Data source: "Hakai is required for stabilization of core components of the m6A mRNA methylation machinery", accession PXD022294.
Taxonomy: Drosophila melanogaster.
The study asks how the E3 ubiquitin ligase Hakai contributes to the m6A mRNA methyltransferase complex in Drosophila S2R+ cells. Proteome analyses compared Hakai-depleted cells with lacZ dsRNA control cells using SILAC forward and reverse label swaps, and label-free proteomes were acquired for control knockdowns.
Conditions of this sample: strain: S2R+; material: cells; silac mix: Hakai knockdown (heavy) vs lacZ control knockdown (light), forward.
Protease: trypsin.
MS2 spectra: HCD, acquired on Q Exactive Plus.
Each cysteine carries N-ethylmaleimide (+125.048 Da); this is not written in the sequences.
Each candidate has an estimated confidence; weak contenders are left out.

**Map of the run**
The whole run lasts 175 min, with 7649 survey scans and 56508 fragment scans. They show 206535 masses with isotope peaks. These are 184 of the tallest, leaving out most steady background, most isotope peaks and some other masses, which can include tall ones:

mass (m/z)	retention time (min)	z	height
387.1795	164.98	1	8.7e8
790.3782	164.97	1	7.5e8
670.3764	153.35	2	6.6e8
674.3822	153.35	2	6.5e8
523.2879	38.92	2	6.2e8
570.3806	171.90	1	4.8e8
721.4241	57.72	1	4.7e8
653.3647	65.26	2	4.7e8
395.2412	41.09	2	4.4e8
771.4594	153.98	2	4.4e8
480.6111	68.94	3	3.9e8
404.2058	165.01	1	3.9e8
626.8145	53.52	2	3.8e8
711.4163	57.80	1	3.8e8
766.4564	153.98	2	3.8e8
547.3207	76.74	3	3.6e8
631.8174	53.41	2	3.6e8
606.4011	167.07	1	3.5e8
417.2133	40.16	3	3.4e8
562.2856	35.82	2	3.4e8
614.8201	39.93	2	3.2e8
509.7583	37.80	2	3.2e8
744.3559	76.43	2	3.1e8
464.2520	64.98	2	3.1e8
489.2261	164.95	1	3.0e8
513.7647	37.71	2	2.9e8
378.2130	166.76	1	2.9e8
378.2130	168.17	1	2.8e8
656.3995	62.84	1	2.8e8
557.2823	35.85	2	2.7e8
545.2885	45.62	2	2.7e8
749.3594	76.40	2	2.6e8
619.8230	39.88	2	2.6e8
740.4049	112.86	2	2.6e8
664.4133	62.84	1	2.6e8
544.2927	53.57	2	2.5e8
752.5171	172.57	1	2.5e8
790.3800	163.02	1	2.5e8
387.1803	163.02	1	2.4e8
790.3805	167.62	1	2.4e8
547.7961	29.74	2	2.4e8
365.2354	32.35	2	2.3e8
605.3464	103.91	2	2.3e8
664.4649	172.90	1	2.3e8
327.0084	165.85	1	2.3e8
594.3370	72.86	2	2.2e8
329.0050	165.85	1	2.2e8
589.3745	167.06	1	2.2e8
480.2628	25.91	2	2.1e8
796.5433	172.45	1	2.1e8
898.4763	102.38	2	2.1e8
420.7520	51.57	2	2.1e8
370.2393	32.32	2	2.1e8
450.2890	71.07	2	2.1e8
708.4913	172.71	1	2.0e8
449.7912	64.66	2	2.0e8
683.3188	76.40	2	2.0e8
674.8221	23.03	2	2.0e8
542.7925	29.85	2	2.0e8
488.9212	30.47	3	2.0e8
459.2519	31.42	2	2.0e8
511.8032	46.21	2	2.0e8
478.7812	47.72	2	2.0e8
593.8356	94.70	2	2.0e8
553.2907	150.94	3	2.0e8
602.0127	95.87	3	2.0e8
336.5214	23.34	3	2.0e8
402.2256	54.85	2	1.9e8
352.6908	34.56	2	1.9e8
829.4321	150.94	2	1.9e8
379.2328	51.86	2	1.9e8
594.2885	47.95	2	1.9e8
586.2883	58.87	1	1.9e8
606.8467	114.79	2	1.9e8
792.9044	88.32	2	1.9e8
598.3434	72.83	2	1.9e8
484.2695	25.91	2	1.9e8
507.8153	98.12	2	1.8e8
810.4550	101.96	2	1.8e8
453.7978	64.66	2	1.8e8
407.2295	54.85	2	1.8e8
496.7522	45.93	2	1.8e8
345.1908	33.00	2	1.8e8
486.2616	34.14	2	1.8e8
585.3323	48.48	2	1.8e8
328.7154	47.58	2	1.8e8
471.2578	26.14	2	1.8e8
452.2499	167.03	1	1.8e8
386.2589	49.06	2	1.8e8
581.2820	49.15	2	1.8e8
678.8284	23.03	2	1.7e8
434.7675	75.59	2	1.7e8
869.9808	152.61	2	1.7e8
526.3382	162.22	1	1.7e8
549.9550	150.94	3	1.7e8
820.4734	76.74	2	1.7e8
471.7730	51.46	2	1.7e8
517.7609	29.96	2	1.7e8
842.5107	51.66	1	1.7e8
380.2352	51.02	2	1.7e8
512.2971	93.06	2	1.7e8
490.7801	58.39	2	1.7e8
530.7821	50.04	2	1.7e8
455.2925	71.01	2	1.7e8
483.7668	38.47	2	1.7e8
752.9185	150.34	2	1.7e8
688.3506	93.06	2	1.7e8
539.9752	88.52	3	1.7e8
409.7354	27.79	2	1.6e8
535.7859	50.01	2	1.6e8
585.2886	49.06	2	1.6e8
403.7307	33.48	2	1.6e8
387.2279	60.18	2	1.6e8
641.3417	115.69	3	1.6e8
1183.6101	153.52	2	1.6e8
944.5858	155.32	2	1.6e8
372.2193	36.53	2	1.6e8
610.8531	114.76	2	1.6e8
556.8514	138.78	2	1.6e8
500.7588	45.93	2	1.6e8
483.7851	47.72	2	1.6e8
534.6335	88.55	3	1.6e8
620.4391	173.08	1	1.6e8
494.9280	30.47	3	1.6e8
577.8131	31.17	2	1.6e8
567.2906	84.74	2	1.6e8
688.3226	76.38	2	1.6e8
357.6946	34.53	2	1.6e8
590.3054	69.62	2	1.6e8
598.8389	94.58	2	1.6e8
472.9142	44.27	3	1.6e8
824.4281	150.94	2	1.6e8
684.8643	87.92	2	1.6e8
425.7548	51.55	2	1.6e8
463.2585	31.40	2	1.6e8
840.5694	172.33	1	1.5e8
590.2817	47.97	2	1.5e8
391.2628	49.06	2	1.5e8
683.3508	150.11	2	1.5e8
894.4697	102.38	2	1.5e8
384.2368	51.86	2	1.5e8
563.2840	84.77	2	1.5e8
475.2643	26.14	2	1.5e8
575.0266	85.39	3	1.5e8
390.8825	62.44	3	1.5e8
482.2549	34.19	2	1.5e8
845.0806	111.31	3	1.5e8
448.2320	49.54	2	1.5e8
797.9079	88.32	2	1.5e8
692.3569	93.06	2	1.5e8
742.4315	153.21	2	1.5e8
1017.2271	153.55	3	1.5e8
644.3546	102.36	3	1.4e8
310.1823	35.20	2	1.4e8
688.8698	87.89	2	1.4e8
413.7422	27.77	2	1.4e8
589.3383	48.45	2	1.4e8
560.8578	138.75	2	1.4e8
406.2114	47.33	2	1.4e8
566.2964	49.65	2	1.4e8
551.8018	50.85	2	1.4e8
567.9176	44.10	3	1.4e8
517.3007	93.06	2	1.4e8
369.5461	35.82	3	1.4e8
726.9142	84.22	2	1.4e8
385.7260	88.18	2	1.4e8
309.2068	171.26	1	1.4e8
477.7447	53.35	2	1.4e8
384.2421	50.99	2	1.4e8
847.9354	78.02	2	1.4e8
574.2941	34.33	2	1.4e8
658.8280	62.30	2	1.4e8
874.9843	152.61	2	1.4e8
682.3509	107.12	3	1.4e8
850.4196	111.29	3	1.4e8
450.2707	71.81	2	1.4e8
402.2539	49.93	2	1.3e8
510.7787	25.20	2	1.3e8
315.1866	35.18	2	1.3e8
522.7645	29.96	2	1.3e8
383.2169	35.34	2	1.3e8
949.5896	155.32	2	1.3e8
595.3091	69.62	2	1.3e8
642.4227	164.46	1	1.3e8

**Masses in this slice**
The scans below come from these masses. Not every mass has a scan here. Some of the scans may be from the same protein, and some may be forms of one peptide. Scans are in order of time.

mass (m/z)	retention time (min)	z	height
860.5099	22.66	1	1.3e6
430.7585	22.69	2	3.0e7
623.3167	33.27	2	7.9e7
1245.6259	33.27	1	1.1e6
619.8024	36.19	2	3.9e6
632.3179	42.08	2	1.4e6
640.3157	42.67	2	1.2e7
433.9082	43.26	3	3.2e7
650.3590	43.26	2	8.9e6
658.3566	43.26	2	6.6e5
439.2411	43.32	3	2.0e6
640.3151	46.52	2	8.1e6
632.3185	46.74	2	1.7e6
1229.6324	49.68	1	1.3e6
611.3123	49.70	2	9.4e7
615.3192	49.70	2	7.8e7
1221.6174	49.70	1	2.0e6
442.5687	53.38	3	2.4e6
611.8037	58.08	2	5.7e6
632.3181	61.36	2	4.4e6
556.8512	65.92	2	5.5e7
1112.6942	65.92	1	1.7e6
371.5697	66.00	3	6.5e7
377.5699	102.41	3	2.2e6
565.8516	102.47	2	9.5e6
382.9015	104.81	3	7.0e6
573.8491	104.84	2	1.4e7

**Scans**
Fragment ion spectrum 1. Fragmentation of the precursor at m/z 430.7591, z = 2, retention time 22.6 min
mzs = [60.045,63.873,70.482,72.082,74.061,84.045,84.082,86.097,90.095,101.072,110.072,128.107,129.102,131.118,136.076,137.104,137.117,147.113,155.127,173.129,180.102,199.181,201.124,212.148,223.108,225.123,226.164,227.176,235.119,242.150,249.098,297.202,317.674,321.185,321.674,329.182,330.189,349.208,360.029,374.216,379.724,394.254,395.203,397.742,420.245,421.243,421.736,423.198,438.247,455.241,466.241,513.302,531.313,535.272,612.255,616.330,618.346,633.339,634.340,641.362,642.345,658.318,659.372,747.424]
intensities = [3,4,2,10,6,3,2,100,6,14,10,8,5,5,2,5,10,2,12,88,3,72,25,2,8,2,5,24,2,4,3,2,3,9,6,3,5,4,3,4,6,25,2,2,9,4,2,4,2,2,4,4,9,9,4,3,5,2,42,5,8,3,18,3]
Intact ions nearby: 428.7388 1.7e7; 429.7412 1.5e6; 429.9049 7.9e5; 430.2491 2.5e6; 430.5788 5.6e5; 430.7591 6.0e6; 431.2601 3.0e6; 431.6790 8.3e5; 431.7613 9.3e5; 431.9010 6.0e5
Ranking:
* LIVDAHGK[Label:13C(6)15N(2)] | 0.99
Source protein: T-complex protein 1 subunit eta (CCT7, Q9VHL2)
Marked peaks: y1 at 155.127, y2 at 212.148, y3 at 349.208, y4 at 420.245, y5 at 535.272, y6 at 634.340, y6(2+) at 317.674, y7 at 747.424, y7(2+) at 374.216, b2 at 227.176, y1-H2O at 137.117, y6-H2O at 616.330, a2 at 199.181, internal-VDAH at 423.198, imm V at 72.082, imm L/I at 86.097, imm H at 110.072

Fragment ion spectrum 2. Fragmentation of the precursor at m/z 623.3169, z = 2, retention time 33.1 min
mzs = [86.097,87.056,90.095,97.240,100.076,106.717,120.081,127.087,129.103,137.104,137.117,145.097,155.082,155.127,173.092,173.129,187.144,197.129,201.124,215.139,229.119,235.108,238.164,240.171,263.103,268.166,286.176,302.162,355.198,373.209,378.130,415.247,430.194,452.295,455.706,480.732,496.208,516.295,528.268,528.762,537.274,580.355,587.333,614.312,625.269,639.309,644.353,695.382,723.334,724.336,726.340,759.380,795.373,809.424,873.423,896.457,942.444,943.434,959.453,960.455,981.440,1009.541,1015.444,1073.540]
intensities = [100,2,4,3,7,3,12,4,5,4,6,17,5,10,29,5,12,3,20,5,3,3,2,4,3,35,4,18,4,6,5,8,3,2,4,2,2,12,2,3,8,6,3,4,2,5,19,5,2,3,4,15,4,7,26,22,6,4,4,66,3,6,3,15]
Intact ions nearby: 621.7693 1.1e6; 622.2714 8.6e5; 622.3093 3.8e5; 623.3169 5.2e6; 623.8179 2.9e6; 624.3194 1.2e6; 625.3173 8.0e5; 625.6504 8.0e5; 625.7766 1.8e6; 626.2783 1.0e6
Ranking:
* ATISNDGATIM[Oxidation]K[Label:13C(6)15N(2)] | 0.99
Source protein: T-complex protein 1 subunit eta (CCT7, Q9VHL2)
Marked peaks: y1 at 155.127, y2 at 302.162, y3 at 415.247, y4 at 516.295, y5 at 587.333, y6 at 644.353, y7 at 759.380, y8 at 873.423, y9 at 960.455, y9(2+) at 480.732, y10 at 1073.540, y10(2+) at 537.274, b2 at 173.092, b3 at 286.176, b4 at 373.209, y1-H2O at 137.117, y2-CH4SO at 238.164, y4-CH4SO at 452.295, y6-CH4SO at 580.355, y7-CH4SO at 695.382, y8-CH4SO at 809.424, y9-CH4SO at 896.457, y9-H2O at 942.444, y9-NH3 at 943.434, y10-CH4SO at 1009.541, y10-H2O(2+) at 528.268, y10-NH3(2+) at 528.762, b2-H2O at 155.082, b3-H2O at 268.166, b4-H2O at 355.198, a2 at 145.097, precursor-H2O(2+) at 614.312, internal-IS-CO at 173.129, internal-TI-CO at 187.144, internal-TI-H2O at 197.129, internal-IS at 201.124, internal-TI at 215.139, internal-ISND at 430.194, imm L/I at 86.097, imm N at 87.056

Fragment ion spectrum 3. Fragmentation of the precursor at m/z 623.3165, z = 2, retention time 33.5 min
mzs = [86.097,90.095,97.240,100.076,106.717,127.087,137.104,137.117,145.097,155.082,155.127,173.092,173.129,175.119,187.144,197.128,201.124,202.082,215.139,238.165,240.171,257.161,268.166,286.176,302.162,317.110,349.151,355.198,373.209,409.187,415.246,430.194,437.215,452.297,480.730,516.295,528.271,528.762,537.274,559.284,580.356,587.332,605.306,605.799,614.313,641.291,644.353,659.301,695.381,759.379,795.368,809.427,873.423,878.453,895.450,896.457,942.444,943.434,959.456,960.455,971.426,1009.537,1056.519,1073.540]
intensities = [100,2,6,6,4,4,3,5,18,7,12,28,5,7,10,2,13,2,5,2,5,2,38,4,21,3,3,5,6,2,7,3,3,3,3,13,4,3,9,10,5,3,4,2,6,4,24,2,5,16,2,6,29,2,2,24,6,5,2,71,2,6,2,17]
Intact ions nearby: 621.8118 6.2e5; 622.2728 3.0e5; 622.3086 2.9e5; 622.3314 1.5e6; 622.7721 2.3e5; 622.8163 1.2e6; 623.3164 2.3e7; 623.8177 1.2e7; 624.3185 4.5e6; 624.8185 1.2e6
Same precursor as scan 2 and at about the same time. Recurring here: that scan's y5, y6, y7, y8, y9, y9(2+), y10 and y10(2+).
Ranking:
* ATISNDGATIM[Oxidation]K[Label:13C(6)15N(2)] | 0.99
Source protein: T-complex protein 1 subunit eta (CCT7, Q9VHL2)
Marked peaks: y1 at 155.127, y2 at 302.162, y3 at 415.246, y4 at 516.295, y5 at 587.332, y6 at 644.353, y7 at 759.379, y8 at 873.423, y8(2+) at 437.215, y9 at 960.455, y9(2+) at 480.730, y10 at 1073.540, y10(2+) at 537.274, b2 at 173.092, b3 at 286.176, b4 at 373.209, b7 at 659.301, y1-H2O at 137.117, y2-CH4SO at 238.165, y4-CH4SO at 452.297, y6-CH4SO at 580.356, y7-CH4SO at 695.381, y8-CH4SO at 809.427, y9-CH4SO at 896.457, y9-H2O at 942.444, y9-NH3 at 943.434, y10-CH4SO at 1009.537, y10-NH3 at 1056.519, y10-H2O(2+) at 528.271, y10-NH3(2+) at 528.762, b2-H2O at 155.082, b3-H2O at 268.166, b4-H2O at 355.198, b7-H2O at 641.291, a2 at 145.097, precursor-H2O(2+) at 614.313, internal-IS-CO at 173.129, internal-TI-CO at 187.144, internal-TI-H2O at 197.128, internal-IS at 201.124, internal-SN at 202.082, internal-TI at 215.139, internal-SND at 317.110, internal-ISND at 430.194, imm L/I at 86.097

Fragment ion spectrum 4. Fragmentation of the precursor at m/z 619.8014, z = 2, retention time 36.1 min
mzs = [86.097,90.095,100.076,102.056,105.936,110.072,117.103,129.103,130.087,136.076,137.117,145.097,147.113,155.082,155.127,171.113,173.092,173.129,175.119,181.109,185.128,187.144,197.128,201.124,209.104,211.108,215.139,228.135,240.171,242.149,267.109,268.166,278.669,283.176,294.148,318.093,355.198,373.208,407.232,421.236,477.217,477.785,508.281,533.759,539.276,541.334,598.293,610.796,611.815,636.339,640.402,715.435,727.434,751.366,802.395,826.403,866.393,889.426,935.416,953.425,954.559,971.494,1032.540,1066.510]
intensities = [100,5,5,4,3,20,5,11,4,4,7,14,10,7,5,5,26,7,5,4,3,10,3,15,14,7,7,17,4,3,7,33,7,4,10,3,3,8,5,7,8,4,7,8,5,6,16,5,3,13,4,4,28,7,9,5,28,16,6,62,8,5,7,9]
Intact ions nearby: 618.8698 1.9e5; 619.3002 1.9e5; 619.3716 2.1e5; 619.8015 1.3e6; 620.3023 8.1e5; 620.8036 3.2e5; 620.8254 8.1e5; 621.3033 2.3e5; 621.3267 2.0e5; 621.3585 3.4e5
Relative to scan 3, this peptide measures about 7.03 Da lighter. Recurring here: that scan's b2 and b4. Shifted by that mass, divided by the ion's charge: that scan's y8 to 866.393, y9 to 953.425, y9(2+) to 477.217, y10 to 1066.510, y10(2+) to 533.759.
Ranking:
* ATISN[Deamidated]DGATIM[Oxidation]K | 0.99
Source protein: T-complex protein 1 subunit eta (CCT7, Q9VHL2)
Marked peaks: y1 at 147.113, y2 at 294.148, y3 at 407.232, y4 at 508.281, y6 at 636.339, y7 at 751.366, y8 at 866.393, y9 at 953.425, y9(2+) at 477.217, y10 at 1066.510, y10(2+) at 533.759, b2 at 173.092, b4 at 373.208, y1-H2O at 129.103, y1-NH3 at 130.087, y8-CH4SO at 802.395, y9-CH4SO at 889.426, y9-H2O at 935.416, b2-H2O at 155.082, b3-H2O at 268.166, b4-H2O at 355.198, a2 at 145.097, precursor-H2O(2+) at 610.796, internal-IS-CO at 173.129, internal-TI-CO at 187.144, internal-TI-H2O at 197.128, internal-IS at 201.124, internal-TI at 215.139, internal-SN[Deamidated]D at 318.093, imm L/I at 86.097

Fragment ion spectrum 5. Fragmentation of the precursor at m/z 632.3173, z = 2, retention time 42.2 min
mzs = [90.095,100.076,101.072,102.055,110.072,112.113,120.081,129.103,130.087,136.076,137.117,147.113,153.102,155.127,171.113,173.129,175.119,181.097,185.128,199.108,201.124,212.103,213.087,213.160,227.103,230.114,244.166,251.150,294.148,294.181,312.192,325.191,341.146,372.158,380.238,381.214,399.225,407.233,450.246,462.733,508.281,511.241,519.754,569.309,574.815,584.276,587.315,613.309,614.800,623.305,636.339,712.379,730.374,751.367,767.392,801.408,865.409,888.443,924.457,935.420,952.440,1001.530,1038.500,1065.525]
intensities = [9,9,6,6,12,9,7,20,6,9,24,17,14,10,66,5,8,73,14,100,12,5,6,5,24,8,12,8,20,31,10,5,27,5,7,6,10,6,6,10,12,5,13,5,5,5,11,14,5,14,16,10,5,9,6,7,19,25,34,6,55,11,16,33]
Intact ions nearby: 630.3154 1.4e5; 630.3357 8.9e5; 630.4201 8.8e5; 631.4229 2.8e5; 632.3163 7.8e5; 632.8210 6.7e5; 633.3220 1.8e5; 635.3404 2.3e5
Compared with scan 4, the neutral mass is about 25.03 Da heavier. Shared peaks include that scan's y1, y2, y3, y4, y6 and y7.
Ranking:
* [Delta:H(2)C(2)]-ATISNDGATIM[Oxidation]K | 0.85
Source protein: T-complex protein 1 subunit eta (CCT7, Q9VHL2)
Marked peaks: y1 at 147.113, y2 at 294.148, y3 at 407.233, y4 at 508.281, y6 at 636.339, y7 at 751.367, y8 at 865.409, y9 at 952.440, y10 at 1065.525, b2 at 199.108, b3 at 312.192, b4 at 399.225, y1-H2O at 129.103, y1-NH3 at 130.087, y8-CH4SO at 801.408, y9-CH4SO at 888.443, y9-NH3 at 935.420, y10-CH4SO at 1001.530, b2-H2O at 181.097, b3-H2O at 294.181, b4-H2O at 381.214, a2 at 171.113, precursor-H2O(2+) at 623.305, internal-IS-CO at 173.129, internal-IS at 201.124, internal-GAT-H2O at 212.103, internal-GAT at 230.114

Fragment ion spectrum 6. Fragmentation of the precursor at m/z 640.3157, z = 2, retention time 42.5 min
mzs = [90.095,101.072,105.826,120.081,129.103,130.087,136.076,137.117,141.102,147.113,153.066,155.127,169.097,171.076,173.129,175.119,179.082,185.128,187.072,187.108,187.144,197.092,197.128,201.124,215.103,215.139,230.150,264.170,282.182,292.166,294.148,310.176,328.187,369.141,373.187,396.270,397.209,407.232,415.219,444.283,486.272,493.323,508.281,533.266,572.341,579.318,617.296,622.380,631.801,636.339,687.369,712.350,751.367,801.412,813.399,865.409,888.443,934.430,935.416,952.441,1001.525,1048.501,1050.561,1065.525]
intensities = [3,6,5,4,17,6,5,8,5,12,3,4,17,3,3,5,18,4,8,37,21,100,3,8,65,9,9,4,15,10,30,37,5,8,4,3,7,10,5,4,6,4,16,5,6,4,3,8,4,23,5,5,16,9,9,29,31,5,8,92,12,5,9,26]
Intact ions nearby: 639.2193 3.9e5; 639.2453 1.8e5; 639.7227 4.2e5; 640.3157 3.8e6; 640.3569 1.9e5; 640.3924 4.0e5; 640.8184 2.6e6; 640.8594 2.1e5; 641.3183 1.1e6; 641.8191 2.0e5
Relative to scan 5, the neutral mass is about 16.00 Da heavier. The peaks in common include scan 5's y2, y3, y4, y6, y7, y8, y9 and y10. Shifted by that mass: scan 5's b2 to 215.103, b3 to 328.187, b4 to 415.219.
Ranking:
* [Acetyl]-ATISNDGATIM[Oxidation]K | 0.80
Source protein: T-complex protein 1 subunit eta (CCT7, Q9VHL2), if the peptide is right
Marked peaks: y1 at 147.113, y2 at 294.148, y3 at 407.232, y4 at 508.281, y5 at 579.318, y6 at 636.339, y7 at 751.367, y8 at 865.409, y9 at 952.441, y10 at 1065.525, y10(2+) at 533.266, b2 at 215.103, b3 at 328.187, b4 at 415.219, y1-H2O at 129.103, y1-NH3 at 130.087, y2-CH4SO at 230.150, y4-CH4SO at 444.283, y6-CH4SO at 572.341, y7-CH4SO at 687.369, y8-CH4SO at 801.412, y9-CH4SO at 888.443, y9-H2O at 934.430, y9-NH3 at 935.416, y10-CH4SO at 1001.525, y10-NH3 at 1048.501, b2-H2O at 197.092, b3-H2O at 310.176, b4-H2O at 397.209, a2 at 187.108, precursor-NH3(2+) at 631.801, internal-IS-CO at 173.129, internal-TI-CO at 187.144, internal-TI-H2O at 197.128, internal-IS at 201.124, internal-TI at 215.139

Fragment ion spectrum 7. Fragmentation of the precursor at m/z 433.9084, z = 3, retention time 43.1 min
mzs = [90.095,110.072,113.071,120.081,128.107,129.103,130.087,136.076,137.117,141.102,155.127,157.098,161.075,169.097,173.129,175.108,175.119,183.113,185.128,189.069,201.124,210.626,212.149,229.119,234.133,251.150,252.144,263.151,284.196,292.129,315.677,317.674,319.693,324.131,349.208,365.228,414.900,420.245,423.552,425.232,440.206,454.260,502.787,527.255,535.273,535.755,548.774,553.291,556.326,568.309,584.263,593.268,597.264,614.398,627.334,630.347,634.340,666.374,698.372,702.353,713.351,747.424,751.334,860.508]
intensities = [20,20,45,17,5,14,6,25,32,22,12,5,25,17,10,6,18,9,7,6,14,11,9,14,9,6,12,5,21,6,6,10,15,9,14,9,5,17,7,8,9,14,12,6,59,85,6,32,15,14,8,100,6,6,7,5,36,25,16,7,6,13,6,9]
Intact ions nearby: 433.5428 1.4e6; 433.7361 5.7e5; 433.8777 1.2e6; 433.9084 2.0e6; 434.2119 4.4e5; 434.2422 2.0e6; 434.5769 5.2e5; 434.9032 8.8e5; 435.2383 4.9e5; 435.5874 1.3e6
Against scan 1, this peptide measures about 439.20 Da heavier. Recurring here: scan 1's y1, y2, y3, y4, y5, y6, y6(2+) and y7. Shifted by that mass: that scan's b2 to 666.374 (b6 here).
Ranking:
* GMDK[Label:13C(6)15N(2)]LIVDAHGK[Label:13C(6)15N(2)] | 0.99
Source protein: T-complex protein 1 subunit eta (CCT7, Q9VHL2)
Marked peaks: y1 at 155.127, y2 at 212.149, y3 at 349.208, y3(2+) at 175.108, y4 at 420.245, y4(2+) at 210.626, y5 at 535.273, y6 at 634.340, y6(2+) at 317.674, y7 at 747.424, y8 at 860.508, y10(2+) at 556.326, y11(3+) at 414.900, b2 at 189.069, b4 at 440.206, b5 at 553.291, b6 at 666.374, y1-H2O at 137.117, a2 at 161.075, internal-DAH at 324.131, internal-DK[Label:13C(6)15N(2)]L at 365.228, imm H at 110.072

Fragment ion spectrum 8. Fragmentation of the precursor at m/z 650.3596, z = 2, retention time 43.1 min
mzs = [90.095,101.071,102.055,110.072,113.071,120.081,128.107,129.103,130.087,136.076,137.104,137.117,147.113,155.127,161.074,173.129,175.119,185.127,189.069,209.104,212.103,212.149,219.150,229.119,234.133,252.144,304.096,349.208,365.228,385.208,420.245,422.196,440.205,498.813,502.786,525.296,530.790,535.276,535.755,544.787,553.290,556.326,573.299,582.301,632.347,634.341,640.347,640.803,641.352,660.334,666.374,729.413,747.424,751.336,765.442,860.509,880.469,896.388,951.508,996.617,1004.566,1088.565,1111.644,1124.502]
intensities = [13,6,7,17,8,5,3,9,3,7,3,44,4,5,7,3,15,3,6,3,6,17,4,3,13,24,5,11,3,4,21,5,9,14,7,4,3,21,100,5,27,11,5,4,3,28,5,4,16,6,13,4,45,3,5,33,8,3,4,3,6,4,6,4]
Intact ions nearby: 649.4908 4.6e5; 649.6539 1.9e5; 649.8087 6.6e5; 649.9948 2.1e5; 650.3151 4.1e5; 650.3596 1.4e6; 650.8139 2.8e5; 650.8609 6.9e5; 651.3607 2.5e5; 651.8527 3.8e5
Same neutral mass as scan 7, at another charge and at about the same time. Shared peaks include that scan's y2, y3, y4, y5, y6, y7, y8 and y10(2+).
Ranking:
* GMDK[Label:13C(6)15N(2)]LIVDAHGK[Label:13C(6)15N(2)] | 0.99
Source protein: T-complex protein 1 subunit eta (CCT7, Q9VHL2)
Marked peaks: y1 at 155.127, y2 at 212.149, y3 at 349.208, y4 at 420.245, y5 at 535.276, y6 at 634.341, y7 at 747.424, y8 at 860.509, y9 at 996.617, y9(2+) at 498.813, y10 at 1111.644, y10(2+) at 556.326, b2 at 189.069, b3 at 304.096, b4 at 440.205, b5 at 553.290, b6 at 666.374, b7 at 765.442, b8 at 880.469, b9 at 951.508, b10 at 1088.565, b10(2+) at 544.787, b11(2+) at 573.299, y1-H2O at 137.117, y7-H2O at 729.413, b4-H2O at 422.196, a2 at 161.074, a5 at 525.296, precursor-H2O(2+) at 641.352, internal-AH at 209.104, internal-DK[Label:13C(6)15N(2)] at 252.144, internal-DK[Label:13C(6)15N(2)]L at 365.228, imm H at 110.072

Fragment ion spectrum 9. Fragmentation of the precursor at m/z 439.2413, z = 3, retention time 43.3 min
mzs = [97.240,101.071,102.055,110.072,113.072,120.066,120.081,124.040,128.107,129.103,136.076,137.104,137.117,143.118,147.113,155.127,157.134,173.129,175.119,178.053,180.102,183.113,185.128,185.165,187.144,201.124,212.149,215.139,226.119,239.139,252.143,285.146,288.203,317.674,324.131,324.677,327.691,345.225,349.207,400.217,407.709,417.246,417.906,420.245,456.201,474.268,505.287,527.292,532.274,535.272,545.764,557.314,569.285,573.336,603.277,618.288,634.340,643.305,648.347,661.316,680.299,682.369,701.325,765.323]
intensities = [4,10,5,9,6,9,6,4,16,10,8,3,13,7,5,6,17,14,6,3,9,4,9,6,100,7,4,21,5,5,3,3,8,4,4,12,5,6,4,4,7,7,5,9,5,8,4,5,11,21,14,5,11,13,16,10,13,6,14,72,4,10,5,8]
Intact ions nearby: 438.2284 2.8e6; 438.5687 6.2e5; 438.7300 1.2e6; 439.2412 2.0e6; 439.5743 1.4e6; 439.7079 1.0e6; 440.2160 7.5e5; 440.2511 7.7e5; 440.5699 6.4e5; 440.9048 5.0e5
Relative to scan 8, the neutral mass is about 16.00 Da heavier. Shared peaks include scan 8's y1, y2, y3, y4, y5 and y6. Shifted by that mass: scan 8's b4 to 456.201, b5 to 569.285, b6 to 682.369.
Ranking:
* GM[Oxidation]DK[Label:13C(6)15N(2)]LIVDAHGK[Label:13C(6)15N(2)] | 0.90
Source protein: T-complex protein 1 subunit eta (CCT7, Q9VHL2)
Marked peaks: y1 at 155.127, y2 at 212.149, y3 at 349.207, y4 at 420.245, y5 at 535.272, y6 at 634.340, y6(2+) at 317.674, b4 at 456.201, b5 at 569.285, b5(2+) at 285.146, b6 at 682.369, y1-H2O at 137.117, b5-CH4SO at 505.287, precursor-CH4SO(3+) at 417.906, imm H at 110.072

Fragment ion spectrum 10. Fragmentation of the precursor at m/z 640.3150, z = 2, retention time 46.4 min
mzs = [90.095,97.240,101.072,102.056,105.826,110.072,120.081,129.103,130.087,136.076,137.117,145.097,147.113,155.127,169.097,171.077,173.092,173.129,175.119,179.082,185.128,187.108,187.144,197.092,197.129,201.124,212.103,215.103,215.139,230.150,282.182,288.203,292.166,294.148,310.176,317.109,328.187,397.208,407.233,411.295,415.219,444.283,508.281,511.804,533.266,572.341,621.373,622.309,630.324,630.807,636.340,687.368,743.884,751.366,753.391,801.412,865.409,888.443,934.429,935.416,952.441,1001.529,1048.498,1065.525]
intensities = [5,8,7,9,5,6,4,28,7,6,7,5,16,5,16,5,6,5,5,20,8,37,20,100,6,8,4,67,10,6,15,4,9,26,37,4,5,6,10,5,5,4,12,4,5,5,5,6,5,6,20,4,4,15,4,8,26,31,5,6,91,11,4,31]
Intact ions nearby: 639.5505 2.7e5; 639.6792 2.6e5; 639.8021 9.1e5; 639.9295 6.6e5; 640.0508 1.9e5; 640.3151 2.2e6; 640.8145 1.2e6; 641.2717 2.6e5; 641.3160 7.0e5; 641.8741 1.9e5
Relative to scan 5, the neutral mass is about 16.00 Da heavier. Shared peaks include scan 5's y2, y3, y4, y6, y7, y8, y9 and y10. Shifted by that mass: scan 5's b2 to 215.103, b3 to 328.187, b4 to 415.219.
Ranking:
* [Acetyl]-ATISNDGATIM[Oxidation]K | 0.80
Source protein: T-complex protein 1 subunit eta (CCT7, Q9VHL2), if the peptide is right
Marked peaks: y1 at 147.113, y2 at 294.148, y3 at 407.233, y4 at 508.281, y6 at 636.340, y7 at 751.366, y8 at 865.409, y9 at 952.441, y10 at 1065.525, y10(2+) at 533.266, b2 at 215.103, b3 at 328.187, b4 at 415.219, y1-H2O at 129.103, y1-NH3 at 130.087, y2-CH4SO at 230.150, y4-CH4SO at 444.283, y6-CH4SO at 572.341, y7-CH4SO at 687.368, y8-CH4SO at 801.412, y9-CH4SO at 888.443, y9-H2O at 934.429, y9-NH3 at 935.416, y10-CH4SO at 1001.529, y10-NH3 at 1048.498, b2-H2O at 197.092, b3-H2O at 310.176, b4-H2O at 397.208, a2 at 187.108, internal-AT-CO at 145.097, internal-AT at 173.092, internal-IS-CO at 173.129, internal-TI-CO at 187.144, internal-TI-H2O at 197.129, internal-IS at 201.124, internal-TI at 215.139, internal-SND at 317.109

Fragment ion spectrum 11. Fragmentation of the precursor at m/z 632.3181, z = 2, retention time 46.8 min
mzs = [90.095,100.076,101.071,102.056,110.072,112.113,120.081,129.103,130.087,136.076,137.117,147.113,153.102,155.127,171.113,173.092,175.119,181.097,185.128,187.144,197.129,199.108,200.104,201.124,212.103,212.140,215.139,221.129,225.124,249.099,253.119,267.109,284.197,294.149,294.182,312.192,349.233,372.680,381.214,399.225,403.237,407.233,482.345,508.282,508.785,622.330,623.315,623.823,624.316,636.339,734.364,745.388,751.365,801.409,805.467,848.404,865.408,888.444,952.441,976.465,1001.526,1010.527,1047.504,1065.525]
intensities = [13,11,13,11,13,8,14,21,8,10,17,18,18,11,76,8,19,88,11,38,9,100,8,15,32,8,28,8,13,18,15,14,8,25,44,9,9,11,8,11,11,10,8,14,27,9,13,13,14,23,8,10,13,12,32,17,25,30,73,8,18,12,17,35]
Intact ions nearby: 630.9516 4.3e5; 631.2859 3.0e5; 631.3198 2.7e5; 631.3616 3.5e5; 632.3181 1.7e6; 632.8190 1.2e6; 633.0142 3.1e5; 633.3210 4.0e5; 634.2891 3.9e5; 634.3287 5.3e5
Same precursor as scan 5, but 5 min later. Shared peaks include scan 5's y2, y3, y4, y6, y7, y8, y9 and y10.
Ranking:
* [Delta:H(2)C(2)]-ATISNDGATIM[Oxidation]K | 0.85
Source protein: T-complex protein 1 subunit eta (CCT7, Q9VHL2)
Marked peaks: y1 at 147.113, y2 at 294.149, y3 at 407.233, y4 at 508.282, y6 at 636.339, y7 at 751.365, y8 at 865.408, y9 at 952.441, y10 at 1065.525, b2 at 199.108, b3 at 312.192, b4 at 399.225, y1-H2O at 129.103, y1-NH3 at 130.087, y8-CH4SO at 801.409, y9-CH4SO at 888.444, y10-CH4SO at 1001.526, b2-H2O at 181.097, b3-H2O at 294.182, b4-H2O at 381.214, a2 at 171.113, a3 at 284.197, precursor-H2O(2+) at 623.315, internal-AT at 173.092, internal-TI-CO at 187.144, internal-TI-H2O at 197.129, internal-IS at 201.124, internal-TI at 215.139

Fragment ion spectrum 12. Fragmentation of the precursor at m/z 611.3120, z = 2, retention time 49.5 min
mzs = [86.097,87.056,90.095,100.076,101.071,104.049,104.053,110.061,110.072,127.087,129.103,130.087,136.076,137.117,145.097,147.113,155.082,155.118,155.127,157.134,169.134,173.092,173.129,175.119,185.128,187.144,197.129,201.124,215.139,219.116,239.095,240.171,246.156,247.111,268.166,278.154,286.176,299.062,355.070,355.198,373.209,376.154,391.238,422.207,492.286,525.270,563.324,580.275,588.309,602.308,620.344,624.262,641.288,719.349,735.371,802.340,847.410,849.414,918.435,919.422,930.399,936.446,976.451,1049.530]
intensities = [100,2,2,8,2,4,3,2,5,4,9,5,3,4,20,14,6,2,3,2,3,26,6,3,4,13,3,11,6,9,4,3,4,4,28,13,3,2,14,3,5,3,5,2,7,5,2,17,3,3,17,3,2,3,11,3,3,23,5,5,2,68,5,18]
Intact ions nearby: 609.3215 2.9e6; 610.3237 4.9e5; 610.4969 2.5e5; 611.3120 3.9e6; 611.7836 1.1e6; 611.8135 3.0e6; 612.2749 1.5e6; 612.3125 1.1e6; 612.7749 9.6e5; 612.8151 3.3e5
Against scan 4, the neutral mass is about 16.98 Da lighter. The peaks in common include scan 4's b2, b4 and y1. Moved by the same mass, divided by the ion's charge: scan 4's y8 to 849.414, y9 to 936.446, y10 to 1049.530, y10(2+) to 525.270.
Ranking:
* ATISNDGATIMK | 0.99
Source protein: T-complex protein 1 subunit eta (CCT7, Q9VHL2)
Marked peaks: y1 at 147.113, y2 at 278.154, y3 at 391.238, y4 at 492.286, y5 at 563.324, y6 at 620.344, y7 at 735.371, y8 at 849.414, y9 at 936.446, y10 at 1049.530, y10(2+) at 525.270, b2 at 173.092, b3 at 286.176, b4 at 373.209, y1-H2O at 129.103, y1-NH3 at 130.087, y9-H2O at 918.435, y9-NH3 at 919.422, b2-H2O at 155.082, b3-H2O at 268.166, b4-H2O at 355.198, b7-H2O at 641.288, a2 at 145.097, precursor-H2O(2+) at 602.308, internal-IS-CO at 173.129, internal-TI-CO at 187.144, internal-TI-H2O at 197.129, internal-IS at 201.124, internal-TI at 215.139, imm L/I at 86.097, imm N at 87.056, imm M at 104.053
Apparently also in the isolation window: M[Oxidation]VEQMLNDAR, 2+, precursor 611.78. Ions: y1 at 175.119, y2 at 246.156, b2 at 247.111, b3 at 376.154, y5 at 588.309, y6 at 719.349, y7 at 847.410, y8 at 976.451

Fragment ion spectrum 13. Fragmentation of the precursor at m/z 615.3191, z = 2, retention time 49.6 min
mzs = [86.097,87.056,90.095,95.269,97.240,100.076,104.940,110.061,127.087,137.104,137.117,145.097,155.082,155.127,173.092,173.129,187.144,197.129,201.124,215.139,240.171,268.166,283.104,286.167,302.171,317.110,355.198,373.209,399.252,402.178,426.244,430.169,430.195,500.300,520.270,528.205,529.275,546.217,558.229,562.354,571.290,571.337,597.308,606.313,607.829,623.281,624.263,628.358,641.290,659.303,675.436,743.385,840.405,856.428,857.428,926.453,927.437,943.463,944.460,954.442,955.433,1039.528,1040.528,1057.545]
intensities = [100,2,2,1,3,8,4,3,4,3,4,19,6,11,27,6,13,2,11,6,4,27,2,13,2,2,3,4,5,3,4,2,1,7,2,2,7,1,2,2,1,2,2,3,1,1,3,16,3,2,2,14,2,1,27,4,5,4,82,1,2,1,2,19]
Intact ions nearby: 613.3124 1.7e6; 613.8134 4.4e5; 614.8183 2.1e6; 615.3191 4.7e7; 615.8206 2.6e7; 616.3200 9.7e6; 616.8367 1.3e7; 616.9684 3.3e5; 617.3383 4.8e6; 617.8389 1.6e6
Relative to scan 12, this peptide measures about 8.01 Da heavier. Recurring here: scan 12's b2 and b4. Shifted by that mass: that scan's y1 to 155.127, y2 to 286.167, y3 to 399.252, y4 to 500.300, y5 to 571.337.
Ranking:
* ATISNDGATIMK[Label:13C(6)15N(2)] | 0.99
Source protein: T-complex protein 1 subunit eta (CCT7, Q9VHL2)
Marked peaks: y1 at 155.127, y2 at 286.167, y3 at 399.252, y4 at 500.300, y5 at 571.337, y6 at 628.358, y7 at 743.385, y8 at 857.428, y10 at 1057.545, y10(2+) at 529.275, b2 at 173.092, b4 at 373.209, b7 at 659.303, b10 at 944.460, y1-H2O at 137.117, y8-NH3 at 840.405, y10-H2O at 1039.528, y10-H2O(2+) at 520.270, y11-NH3(2+) at 571.290, b2-H2O at 155.082, b3-H2O at 268.166, b4-H2O at 355.198, b7-H2O at 641.290, b10-H2O at 926.453, b10-NH3 at 927.437, a2 at 145.097, precursor-H2O(2+) at 606.313, internal-IS-CO at 173.129, internal-TI-CO at 187.144, internal-TI-H2O at 197.129, internal-IS at 201.124, internal-TI at 215.139, internal-TIS at 302.171, internal-SND at 317.110, internal-ISND at 430.195, imm L/I at 86.097, imm N at 87.056, y10-H2O isotope at 1040.528

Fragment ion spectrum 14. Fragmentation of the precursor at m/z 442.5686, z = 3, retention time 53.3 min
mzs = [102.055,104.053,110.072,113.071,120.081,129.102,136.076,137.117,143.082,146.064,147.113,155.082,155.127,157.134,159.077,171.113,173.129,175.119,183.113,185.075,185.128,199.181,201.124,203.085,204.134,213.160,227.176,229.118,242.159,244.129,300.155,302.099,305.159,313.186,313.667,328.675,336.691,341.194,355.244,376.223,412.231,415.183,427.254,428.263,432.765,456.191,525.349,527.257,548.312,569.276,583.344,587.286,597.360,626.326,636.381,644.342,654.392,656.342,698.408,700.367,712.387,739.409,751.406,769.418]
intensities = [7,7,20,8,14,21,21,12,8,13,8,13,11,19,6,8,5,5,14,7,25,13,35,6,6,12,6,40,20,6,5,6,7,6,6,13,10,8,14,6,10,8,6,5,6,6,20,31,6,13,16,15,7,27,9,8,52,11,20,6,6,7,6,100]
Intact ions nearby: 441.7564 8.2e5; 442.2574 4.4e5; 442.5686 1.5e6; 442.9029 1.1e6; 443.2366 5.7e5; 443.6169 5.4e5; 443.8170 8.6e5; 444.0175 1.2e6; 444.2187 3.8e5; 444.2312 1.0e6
Ranking:
* [Acetyl]-GMDKLIVDAHGK | 0.85
Source protein: T-complex protein 1 subunit eta (CCT7, Q9VHL2)
Marked peaks: y1 at 147.113, y2 at 204.134, y3 at 341.194, y4 at 412.231, y5 at 527.257, y6 at 626.326, y6(2+) at 313.667, y7 at 739.409, y10(2+) at 548.312, b5 at 587.286, b6 at 700.367, y1-H2O at 129.102, b4-H2O at 456.191, b5-H2O at 569.276, a2 at 203.085, imm M at 104.053, imm H at 110.072

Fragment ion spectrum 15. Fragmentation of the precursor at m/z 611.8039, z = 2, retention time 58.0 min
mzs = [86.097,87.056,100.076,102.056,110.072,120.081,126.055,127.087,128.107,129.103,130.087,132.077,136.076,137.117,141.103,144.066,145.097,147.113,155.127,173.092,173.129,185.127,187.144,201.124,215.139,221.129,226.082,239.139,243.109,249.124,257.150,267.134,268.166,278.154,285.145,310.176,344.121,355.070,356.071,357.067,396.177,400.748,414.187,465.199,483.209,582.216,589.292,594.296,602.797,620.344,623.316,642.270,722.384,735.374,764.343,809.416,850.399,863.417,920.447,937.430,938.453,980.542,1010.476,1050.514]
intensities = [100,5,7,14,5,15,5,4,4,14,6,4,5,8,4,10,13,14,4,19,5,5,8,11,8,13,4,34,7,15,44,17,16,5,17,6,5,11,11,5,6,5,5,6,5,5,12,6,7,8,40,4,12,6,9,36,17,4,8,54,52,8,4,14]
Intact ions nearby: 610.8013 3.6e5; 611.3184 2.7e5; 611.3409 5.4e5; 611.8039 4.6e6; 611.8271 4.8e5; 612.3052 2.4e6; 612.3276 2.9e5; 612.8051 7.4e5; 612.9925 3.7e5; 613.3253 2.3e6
Relative to scan 12, the neutral mass is about 0.98 Da heavier. The peaks in common include scan 12's b2, y1, y2, y6 and y7. Moved by the same mass: scan 12's y8 to 850.399, y9 to 937.430, y10 to 1050.514.
Ranking:
* ATISN[Deamidated]DGATIMK | 0.99
Source protein: T-complex protein 1 subunit eta (CCT7, Q9VHL2)
Marked peaks: y1 at 147.113, y2 at 278.154, y6 at 620.344, y7 at 735.374, y8 at 850.399, y9 at 937.430, y10 at 1050.514, b2 at 173.092, y1-H2O at 129.103, y1-NH3 at 130.087, b3-H2O at 268.166, b7-H2O at 642.270, a2 at 145.097, precursor-H2O(2+) at 602.797, imm L/I at 86.097

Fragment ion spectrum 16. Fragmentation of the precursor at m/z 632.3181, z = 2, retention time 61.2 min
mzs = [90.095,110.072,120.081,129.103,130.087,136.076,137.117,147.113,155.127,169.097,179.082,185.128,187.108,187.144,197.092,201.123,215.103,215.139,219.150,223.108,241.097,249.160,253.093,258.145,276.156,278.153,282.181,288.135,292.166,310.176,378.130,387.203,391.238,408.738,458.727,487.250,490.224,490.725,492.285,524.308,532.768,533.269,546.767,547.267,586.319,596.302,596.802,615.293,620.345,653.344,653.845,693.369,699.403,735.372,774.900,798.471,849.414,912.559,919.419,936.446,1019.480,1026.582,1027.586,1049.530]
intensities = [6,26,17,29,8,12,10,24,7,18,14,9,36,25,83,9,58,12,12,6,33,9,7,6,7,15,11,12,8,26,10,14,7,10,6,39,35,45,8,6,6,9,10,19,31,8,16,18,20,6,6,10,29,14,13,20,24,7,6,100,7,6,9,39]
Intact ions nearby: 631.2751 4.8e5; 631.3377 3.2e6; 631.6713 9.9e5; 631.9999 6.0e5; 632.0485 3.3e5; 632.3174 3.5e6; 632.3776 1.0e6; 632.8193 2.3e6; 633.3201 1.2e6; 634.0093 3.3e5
Against scan 12, this peptide measures about 42.01 Da heavier. Recurring here: scan 12's y2, y3, y4, y6, y7, y8, y9 and y10. Shifted by that mass: scan 12's b2 to 215.103.
Ranking:
* [Acetyl]-ATISNDGATIMK | 0.80
Source protein: T-complex protein 1 subunit eta (CCT7, Q9VHL2), if the peptide is right
Marked peaks: y1 at 147.113, y2 at 278.153, y3 at 391.238, y4 at 492.285, y6 at 620.345, y7 at 735.372, y8 at 849.414, y9 at 936.446, y10 at 1049.530, b2 at 215.103, y1-H2O at 129.103, y1-NH3 at 130.087, y9-NH3 at 919.419, b2-H2O at 197.092, b3-H2O at 310.176, a2 at 187.108, internal-TI-CO at 187.144, internal-IS at 201.123, internal-TI at 215.139

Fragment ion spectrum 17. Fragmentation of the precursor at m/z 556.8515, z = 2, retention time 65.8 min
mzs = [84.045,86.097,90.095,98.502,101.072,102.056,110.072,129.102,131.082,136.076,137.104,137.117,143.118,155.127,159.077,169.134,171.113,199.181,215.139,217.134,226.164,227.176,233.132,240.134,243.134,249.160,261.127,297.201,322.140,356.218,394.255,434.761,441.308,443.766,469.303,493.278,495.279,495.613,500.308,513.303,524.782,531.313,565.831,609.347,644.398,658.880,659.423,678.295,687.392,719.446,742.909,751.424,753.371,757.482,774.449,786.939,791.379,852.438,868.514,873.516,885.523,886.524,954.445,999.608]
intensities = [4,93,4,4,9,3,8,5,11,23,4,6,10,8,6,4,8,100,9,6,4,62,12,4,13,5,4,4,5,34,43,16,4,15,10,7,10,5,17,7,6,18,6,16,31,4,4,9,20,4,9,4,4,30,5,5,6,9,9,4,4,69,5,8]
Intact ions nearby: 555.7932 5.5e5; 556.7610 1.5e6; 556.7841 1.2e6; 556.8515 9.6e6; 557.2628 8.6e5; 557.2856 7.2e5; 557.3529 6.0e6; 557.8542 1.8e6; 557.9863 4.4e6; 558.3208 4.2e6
Ranking:
* LLEIIHPAAK[Label:13C(6)15N(2)] | 0.99
Source protein: T-complex protein 1 subunit eta (CCT7, Q9VHL2)
Marked peaks: y1 at 155.127, y2 at 226.164, y3 at 297.201, y4 at 394.255, y5 at 531.313, y6 at 644.398, y7 at 757.482, y8 at 886.524, y8(2+) at 443.766, y9 at 999.608, y9(2+) at 500.308, b2 at 227.176, b3 at 356.218, b4 at 469.303, b6 at 719.446, y1-H2O at 137.117, y8-H2O at 868.514, y8-H2O(2+) at 434.761, a2 at 199.181, a4 at 441.308, internal-LE-CO at 215.139, internal-PAA at 240.134, internal-LE at 243.134, internal-EIIH at 493.278, imm E-H2O at 84.045, imm L/I at 86.097, imm E at 102.056, imm H at 110.072

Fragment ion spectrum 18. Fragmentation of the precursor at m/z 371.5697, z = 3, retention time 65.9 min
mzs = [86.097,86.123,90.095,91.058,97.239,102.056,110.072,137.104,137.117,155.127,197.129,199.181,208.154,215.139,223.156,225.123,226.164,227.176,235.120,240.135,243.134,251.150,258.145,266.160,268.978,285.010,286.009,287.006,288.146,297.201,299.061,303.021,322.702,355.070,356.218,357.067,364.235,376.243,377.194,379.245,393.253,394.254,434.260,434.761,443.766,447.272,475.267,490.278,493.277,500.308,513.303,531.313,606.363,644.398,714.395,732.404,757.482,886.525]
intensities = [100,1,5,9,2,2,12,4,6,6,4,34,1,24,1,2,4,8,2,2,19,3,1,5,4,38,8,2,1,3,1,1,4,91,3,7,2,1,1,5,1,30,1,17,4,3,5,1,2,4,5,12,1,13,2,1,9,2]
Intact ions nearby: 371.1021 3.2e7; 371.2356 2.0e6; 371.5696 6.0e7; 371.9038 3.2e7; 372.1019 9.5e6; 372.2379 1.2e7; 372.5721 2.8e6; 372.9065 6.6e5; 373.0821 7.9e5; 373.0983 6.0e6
The same neutral mass as scan 17, in a different charge state and at about the same time. Shared peaks include scan 17's y3, y4, y5, y6, y7, y8, y8(2+) and y9(2+).
Ranking:
* LLEIIHPAAK[Label:13C(6)15N(2)] | 0.99
Source protein: T-complex protein 1 subunit eta (CCT7, Q9VHL2)
Marked peaks: y1 at 155.127, y2 at 226.164, y3 at 297.201, y4 at 394.254, y5 at 531.313, y5(2+) at 266.160, y6 at 644.398, y6(2+) at 322.702, y7 at 757.482, y7(2+) at 379.245, y8 at 886.525, y8(2+) at 443.766, y9(2+) at 500.308, b2 at 227.176, b3 at 356.218, y1-H2O at 137.117, y2-H2O at 208.154, y4-H2O at 376.243, y8-H2O(2+) at 434.761, a2 at 199.181, internal-LE-CO at 215.139, internal-IH-CO at 223.156, internal-LE-H2O at 225.123, internal-HP at 235.120, internal-PAA at 240.135, internal-LE at 243.134, internal-IH at 251.150, internal-IIH at 364.235, internal-HPAA at 377.194, internal-EIIH at 493.277, imm L/I at 86.097, imm E at 102.056, imm H at 110.072

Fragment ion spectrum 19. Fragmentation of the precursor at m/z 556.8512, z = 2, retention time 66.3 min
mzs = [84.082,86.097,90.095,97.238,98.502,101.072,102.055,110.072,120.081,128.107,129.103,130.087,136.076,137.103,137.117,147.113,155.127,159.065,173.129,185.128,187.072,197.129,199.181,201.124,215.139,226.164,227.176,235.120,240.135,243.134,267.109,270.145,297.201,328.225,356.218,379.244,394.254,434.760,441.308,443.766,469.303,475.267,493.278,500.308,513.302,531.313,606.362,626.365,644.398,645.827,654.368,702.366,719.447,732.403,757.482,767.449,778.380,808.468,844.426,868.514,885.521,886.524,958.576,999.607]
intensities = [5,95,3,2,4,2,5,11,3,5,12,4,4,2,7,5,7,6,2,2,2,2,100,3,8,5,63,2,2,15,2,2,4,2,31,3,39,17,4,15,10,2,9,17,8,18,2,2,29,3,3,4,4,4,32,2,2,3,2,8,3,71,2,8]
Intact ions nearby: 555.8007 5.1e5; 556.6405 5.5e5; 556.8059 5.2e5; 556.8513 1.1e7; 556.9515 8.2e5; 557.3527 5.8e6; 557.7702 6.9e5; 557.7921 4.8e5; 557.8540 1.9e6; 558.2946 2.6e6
The same neutral mass as scan 18, in a different charge state and at about the same time. The peaks in common include that scan's y4, y5, y6, y7, y7(2+), y8, y8(2+) and y9(2+).
Ranking:
* LLEIIHPAAK[Label:13C(6)15N(2)] | 0.99
Source protein: T-complex protein 1 subunit eta (CCT7, Q9VHL2)
Marked peaks: y1 at 155.127, y2 at 226.164, y3 at 297.201, y4 at 394.254, y5 at 531.313, y6 at 644.398, y7 at 757.482, y7(2+) at 379.244, y8 at 886.524, y8(2+) at 443.766, y9 at 999.607, y9(2+) at 500.308, b2 at 227.176, b3 at 356.218, b4 at 469.303, b6 at 719.447, b9 at 958.576, y1-H2O at 137.117, y8-H2O at 868.514, y8-H2O(2+) at 434.760, a2 at 199.181, a3 at 328.225, a4 at 441.308, internal-LE-CO at 215.139, internal-HP at 235.120, internal-PAA at 240.135, internal-LE at 243.134, internal-EIIH at 493.278, imm L/I at 86.097, imm E at 102.055, imm H at 110.072

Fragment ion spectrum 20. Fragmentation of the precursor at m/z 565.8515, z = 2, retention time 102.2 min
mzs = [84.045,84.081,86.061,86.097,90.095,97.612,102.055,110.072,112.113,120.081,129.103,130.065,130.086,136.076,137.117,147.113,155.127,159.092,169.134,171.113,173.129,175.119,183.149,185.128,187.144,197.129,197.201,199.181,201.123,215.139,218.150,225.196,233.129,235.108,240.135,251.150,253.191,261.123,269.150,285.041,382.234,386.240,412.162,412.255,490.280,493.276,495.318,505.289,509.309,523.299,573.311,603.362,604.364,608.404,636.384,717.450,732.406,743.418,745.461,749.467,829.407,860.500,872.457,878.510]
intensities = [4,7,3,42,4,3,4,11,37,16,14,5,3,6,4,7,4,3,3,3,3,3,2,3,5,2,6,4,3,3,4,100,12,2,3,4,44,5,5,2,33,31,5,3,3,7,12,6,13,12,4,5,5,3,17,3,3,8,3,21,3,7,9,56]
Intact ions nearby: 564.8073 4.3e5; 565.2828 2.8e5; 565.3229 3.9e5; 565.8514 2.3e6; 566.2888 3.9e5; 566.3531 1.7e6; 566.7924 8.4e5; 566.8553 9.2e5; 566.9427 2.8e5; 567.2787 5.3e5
Ranking:
* [Delta:H(2)C(2)]-LLEIIHPAAK | 0.45
Source protein: T-complex protein 1 subunit eta (CCT7, Q9VHL2), if the peptide is right
Marked peaks: y1 at 147.113, y2 at 218.150, y4 at 386.240, y5 at 523.299, y6 at 636.384, y7 at 749.467, y8 at 878.510, b2 at 253.191, b3 at 382.234, b4 at 495.318, b5 at 608.404, b6 at 745.461, y1-H2O at 129.103, y1-NH3 at 130.086, y2-NH3 at 201.123, y8-H2O at 860.500, a1 at 112.113, a2 at 225.196, internal-PAA at 240.135, internal-IH at 251.150, internal-EIIH at 493.276, imm E-H2O at 84.045, imm K-NH3 at 84.081, imm L/I at 86.097, imm E at 102.055, imm H at 110.072

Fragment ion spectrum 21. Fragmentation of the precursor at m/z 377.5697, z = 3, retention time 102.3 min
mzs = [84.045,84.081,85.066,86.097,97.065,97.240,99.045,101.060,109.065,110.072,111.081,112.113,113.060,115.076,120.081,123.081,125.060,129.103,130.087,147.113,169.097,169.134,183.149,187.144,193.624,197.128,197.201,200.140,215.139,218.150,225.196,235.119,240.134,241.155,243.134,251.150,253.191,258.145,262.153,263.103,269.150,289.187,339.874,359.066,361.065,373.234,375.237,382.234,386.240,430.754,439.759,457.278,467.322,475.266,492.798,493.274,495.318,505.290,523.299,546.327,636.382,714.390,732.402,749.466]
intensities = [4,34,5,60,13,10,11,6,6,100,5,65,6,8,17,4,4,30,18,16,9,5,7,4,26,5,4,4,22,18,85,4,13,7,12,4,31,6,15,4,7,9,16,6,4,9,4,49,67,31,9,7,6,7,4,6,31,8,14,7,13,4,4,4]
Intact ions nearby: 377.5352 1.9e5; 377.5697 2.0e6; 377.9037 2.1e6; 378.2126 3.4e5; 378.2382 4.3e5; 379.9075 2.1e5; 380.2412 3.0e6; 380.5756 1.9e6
Ranking:
* [Delta:H(2)C(2)]-LLEIIHPAAK | 0.90
Source protein: T-complex protein 1 subunit eta (CCT7, Q9VHL2)
Marked peaks: y1 at 147.113, y2 at 218.150, y3 at 289.187, y4 at 386.240, y4(2+) at 193.624, y5 at 523.299, y5(2+) at 262.153, y6 at 636.382, y7 at 749.466, y7(2+) at 375.237, y8(2+) at 439.759, b2 at 253.191, b3 at 382.234, b4 at 495.318, b6(2+) at 373.234, b8(2+) at 457.278, b9(2+) at 492.798, y1-H2O at 129.103, y1-NH3 at 130.087, y2-H2O at 200.140, y8-H2O(2+) at 430.754, a1 at 112.113, a2 at 225.196, a4 at 467.322, internal-PA at 169.097, internal-LE-CO at 215.139, internal-HP at 235.119, internal-PAA at 240.134, internal-LE at 243.134, internal-IH at 251.150, internal-EIIH at 493.274, imm E-H2O at 84.045, imm K-NH3 at 84.081, imm L/I at 86.097, imm H at 110.072

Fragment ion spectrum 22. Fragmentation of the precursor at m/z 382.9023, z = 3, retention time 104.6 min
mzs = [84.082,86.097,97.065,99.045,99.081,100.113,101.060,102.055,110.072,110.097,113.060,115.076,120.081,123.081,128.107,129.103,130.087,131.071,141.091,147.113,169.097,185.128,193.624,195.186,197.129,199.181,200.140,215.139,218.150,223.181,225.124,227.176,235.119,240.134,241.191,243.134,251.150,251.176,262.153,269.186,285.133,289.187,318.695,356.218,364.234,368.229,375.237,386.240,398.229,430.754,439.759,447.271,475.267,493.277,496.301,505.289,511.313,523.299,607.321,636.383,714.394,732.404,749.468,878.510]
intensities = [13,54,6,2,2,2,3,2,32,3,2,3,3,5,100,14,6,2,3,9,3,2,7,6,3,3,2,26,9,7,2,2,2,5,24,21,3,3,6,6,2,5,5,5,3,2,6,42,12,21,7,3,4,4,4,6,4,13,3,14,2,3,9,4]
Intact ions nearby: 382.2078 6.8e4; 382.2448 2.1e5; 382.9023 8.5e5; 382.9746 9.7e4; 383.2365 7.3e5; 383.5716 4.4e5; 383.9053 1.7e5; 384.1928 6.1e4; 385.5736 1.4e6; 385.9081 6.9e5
Relative to scan 21, this peptide measures about 16.00 Da heavier. Shared peaks include that scan's y4, y4(2+), y5, y5(2+), y6, y7, y7(2+) and y8(2+). Shifted by that mass: scan 21's b2 to 269.186, b3 to 398.229, b4 to 511.313.
Ranking:
* [Acetyl]-LLEIIHPAAK | 0.90
Source protein: T-complex protein 1 subunit eta (CCT7, Q9VHL2)
Marked peaks: y1 at 147.113, y2 at 218.150, y3 at 289.187, y4 at 386.240, y4(2+) at 193.624, y5 at 523.299, y5(2+) at 262.153, y6 at 636.383, y6(2+) at 318.695, y7 at 749.468, y7(2+) at 375.237, y8 at 878.510, y8(2+) at 439.759, y9(2+) at 496.301, b2 at 269.186, b3 at 398.229, b4 at 511.313, y1-H2O at 129.103, y1-NH3 at 130.087, y2-H2O at 200.140, y4-H2O at 368.229, y8-H2O(2+) at 430.754, b2-H2O at 251.176, a1 at 128.107, a2 at 241.191, internal-PA at 169.097, internal-II-CO at 199.181, internal-LE-CO at 215.139, internal-LE-H2O at 225.124, internal-II at 227.176, internal-HP at 235.119, internal-PAA at 240.134, internal-LE at 243.134, internal-IH at 251.150, internal-LEI at 356.218, internal-IIH at 364.234, internal-EIIH at 493.277, imm K-NH3 at 84.082, imm L/I at 86.097, imm E at 102.055, imm H at 110.072

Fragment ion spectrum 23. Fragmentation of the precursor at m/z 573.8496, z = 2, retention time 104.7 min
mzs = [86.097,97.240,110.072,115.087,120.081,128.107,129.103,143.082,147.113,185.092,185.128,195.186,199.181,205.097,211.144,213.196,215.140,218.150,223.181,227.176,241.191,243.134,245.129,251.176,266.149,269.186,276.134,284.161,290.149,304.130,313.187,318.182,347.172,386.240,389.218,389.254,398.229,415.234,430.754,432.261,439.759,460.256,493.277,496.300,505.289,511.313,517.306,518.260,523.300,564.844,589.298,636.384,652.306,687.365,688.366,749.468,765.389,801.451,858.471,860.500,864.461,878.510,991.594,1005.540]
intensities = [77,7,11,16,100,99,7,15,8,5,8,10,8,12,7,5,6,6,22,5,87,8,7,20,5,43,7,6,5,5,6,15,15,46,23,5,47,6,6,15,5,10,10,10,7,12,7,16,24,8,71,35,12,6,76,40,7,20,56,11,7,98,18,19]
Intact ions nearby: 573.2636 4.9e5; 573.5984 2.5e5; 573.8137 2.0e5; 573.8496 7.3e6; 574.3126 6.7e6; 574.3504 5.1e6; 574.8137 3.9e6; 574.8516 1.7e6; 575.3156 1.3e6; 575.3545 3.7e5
Same neutral mass as scan 22, in a different charge state and at about the same time. Shared peaks include that scan's y2, y4, y5, y6, y7, y8, y8(2+) and y9(2+).
Ranking:
* [Acetyl]-LLEIIHPAAK | 0.80
Source protein: T-complex protein 1 subunit eta (CCT7, Q9VHL2), if the peptide is right
Marked peaks: y1 at 147.113, y2 at 218.150, y4 at 386.240, y5 at 523.300, y6 at 636.384, y7 at 749.468, y8 at 878.510, y8(2+) at 439.759, y9 at 991.594, y9(2+) at 496.300, b2 at 269.186, b3 at 398.229, b4 at 511.313, y1-H2O at 129.103, y8-H2O at 860.500, y8-H2O(2+) at 430.754, b2-H2O at 251.176, a1 at 128.107, a2 at 241.191, precursor-H2O(2+) at 564.844, internal-AA-CO at 115.087, internal-AA at 143.082, internal-II-CO at 199.181, internal-LE-CO at 215.140, internal-II at 227.176, internal-LE at 243.134, internal-EIIH at 493.277, imm L/I at 86.097, imm H at 110.072

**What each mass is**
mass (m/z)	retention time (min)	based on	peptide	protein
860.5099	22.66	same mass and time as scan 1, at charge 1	LIVDAHGK[Label:13C(6)15N(2)]	CCT7
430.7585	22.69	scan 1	LIVDAHGK[Label:13C(6)15N(2)]	CCT7
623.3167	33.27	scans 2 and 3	ATISNDGATIM[Oxidation]K[Label:13C(6)15N(2)]	CCT7
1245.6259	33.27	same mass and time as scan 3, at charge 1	ATISNDGATIM[Oxidation]K[Label:13C(6)15N(2)]	CCT7
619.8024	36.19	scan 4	ATISN[Deamidated]DGATIM[Oxidation]K	CCT7
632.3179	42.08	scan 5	[Delta:H(2)C(2)]-ATISNDGATIM[Oxidation]K	CCT7
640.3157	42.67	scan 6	[Acetyl]-ATISNDGATIM[Oxidation]K (uncertain)	CCT7, if the peptide is right
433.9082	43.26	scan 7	GMDK[Label:13C(6)15N(2)]LIVDAHGK[Label:13C(6)15N(2)]	CCT7
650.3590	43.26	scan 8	GMDK[Label:13C(6)15N(2)]LIVDAHGK[Label:13C(6)15N(2)]	CCT7
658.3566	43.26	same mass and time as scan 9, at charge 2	GM[Oxidation]DK[Label:13C(6)15N(2)]LIVDAHGK[Label:13C(6)15N(2)]	CCT7
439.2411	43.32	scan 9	GM[Oxidation]DK[Label:13C(6)15N(2)]LIVDAHGK[Label:13C(6)15N(2)]	CCT7
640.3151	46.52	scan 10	[Acetyl]-ATISNDGATIM[Oxidation]K (uncertain)	CCT7, if the peptide is right
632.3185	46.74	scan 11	[Delta:H(2)C(2)]-ATISNDGATIM[Oxidation]K	CCT7
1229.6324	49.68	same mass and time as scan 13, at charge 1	ATISNDGATIMK[Label:13C(6)15N(2)]	CCT7
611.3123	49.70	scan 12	ATISNDGATIMK	CCT7
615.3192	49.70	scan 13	ATISNDGATIMK[Label:13C(6)15N(2)]	CCT7
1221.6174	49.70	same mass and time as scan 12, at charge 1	ATISNDGATIMK	CCT7
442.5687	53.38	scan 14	[Acetyl]-GMDKLIVDAHGK	CCT7
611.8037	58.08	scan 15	ATISN[Deamidated]DGATIMK	CCT7
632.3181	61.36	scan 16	[Acetyl]-ATISNDGATIMK (uncertain)	CCT7, if the peptide is right
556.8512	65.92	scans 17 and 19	LLEIIHPAAK[Label:13C(6)15N(2)]	CCT7
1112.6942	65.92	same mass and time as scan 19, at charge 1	LLEIIHPAAK[Label:13C(6)15N(2)]	CCT7
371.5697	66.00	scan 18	LLEIIHPAAK[Label:13C(6)15N(2)]	CCT7
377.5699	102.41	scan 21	[Delta:H(2)C(2)]-LLEIIHPAAK	CCT7
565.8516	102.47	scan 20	[Delta:H(2)C(2)]-LLEIIHPAAK (only a guess)	CCT7, if the peptide is right
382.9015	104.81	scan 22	[Acetyl]-LLEIIHPAAK	CCT7
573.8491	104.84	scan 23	[Acetyl]-LLEIIHPAAK (uncertain)	CCT7, if the peptide is right

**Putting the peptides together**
- Scans 1, 2, 3, 4, 5, 7, 8, 9, 11, 12, 13, 14, 15, 17, 18, 19, 21 and 22: 4 peptides of T-complex protein 1 subunit eta (CCT7, Q9VHL2). These scans cover residues 43-76 of its 544 residues. Scans 6, 10, 16, 20 and 23 may belong here too.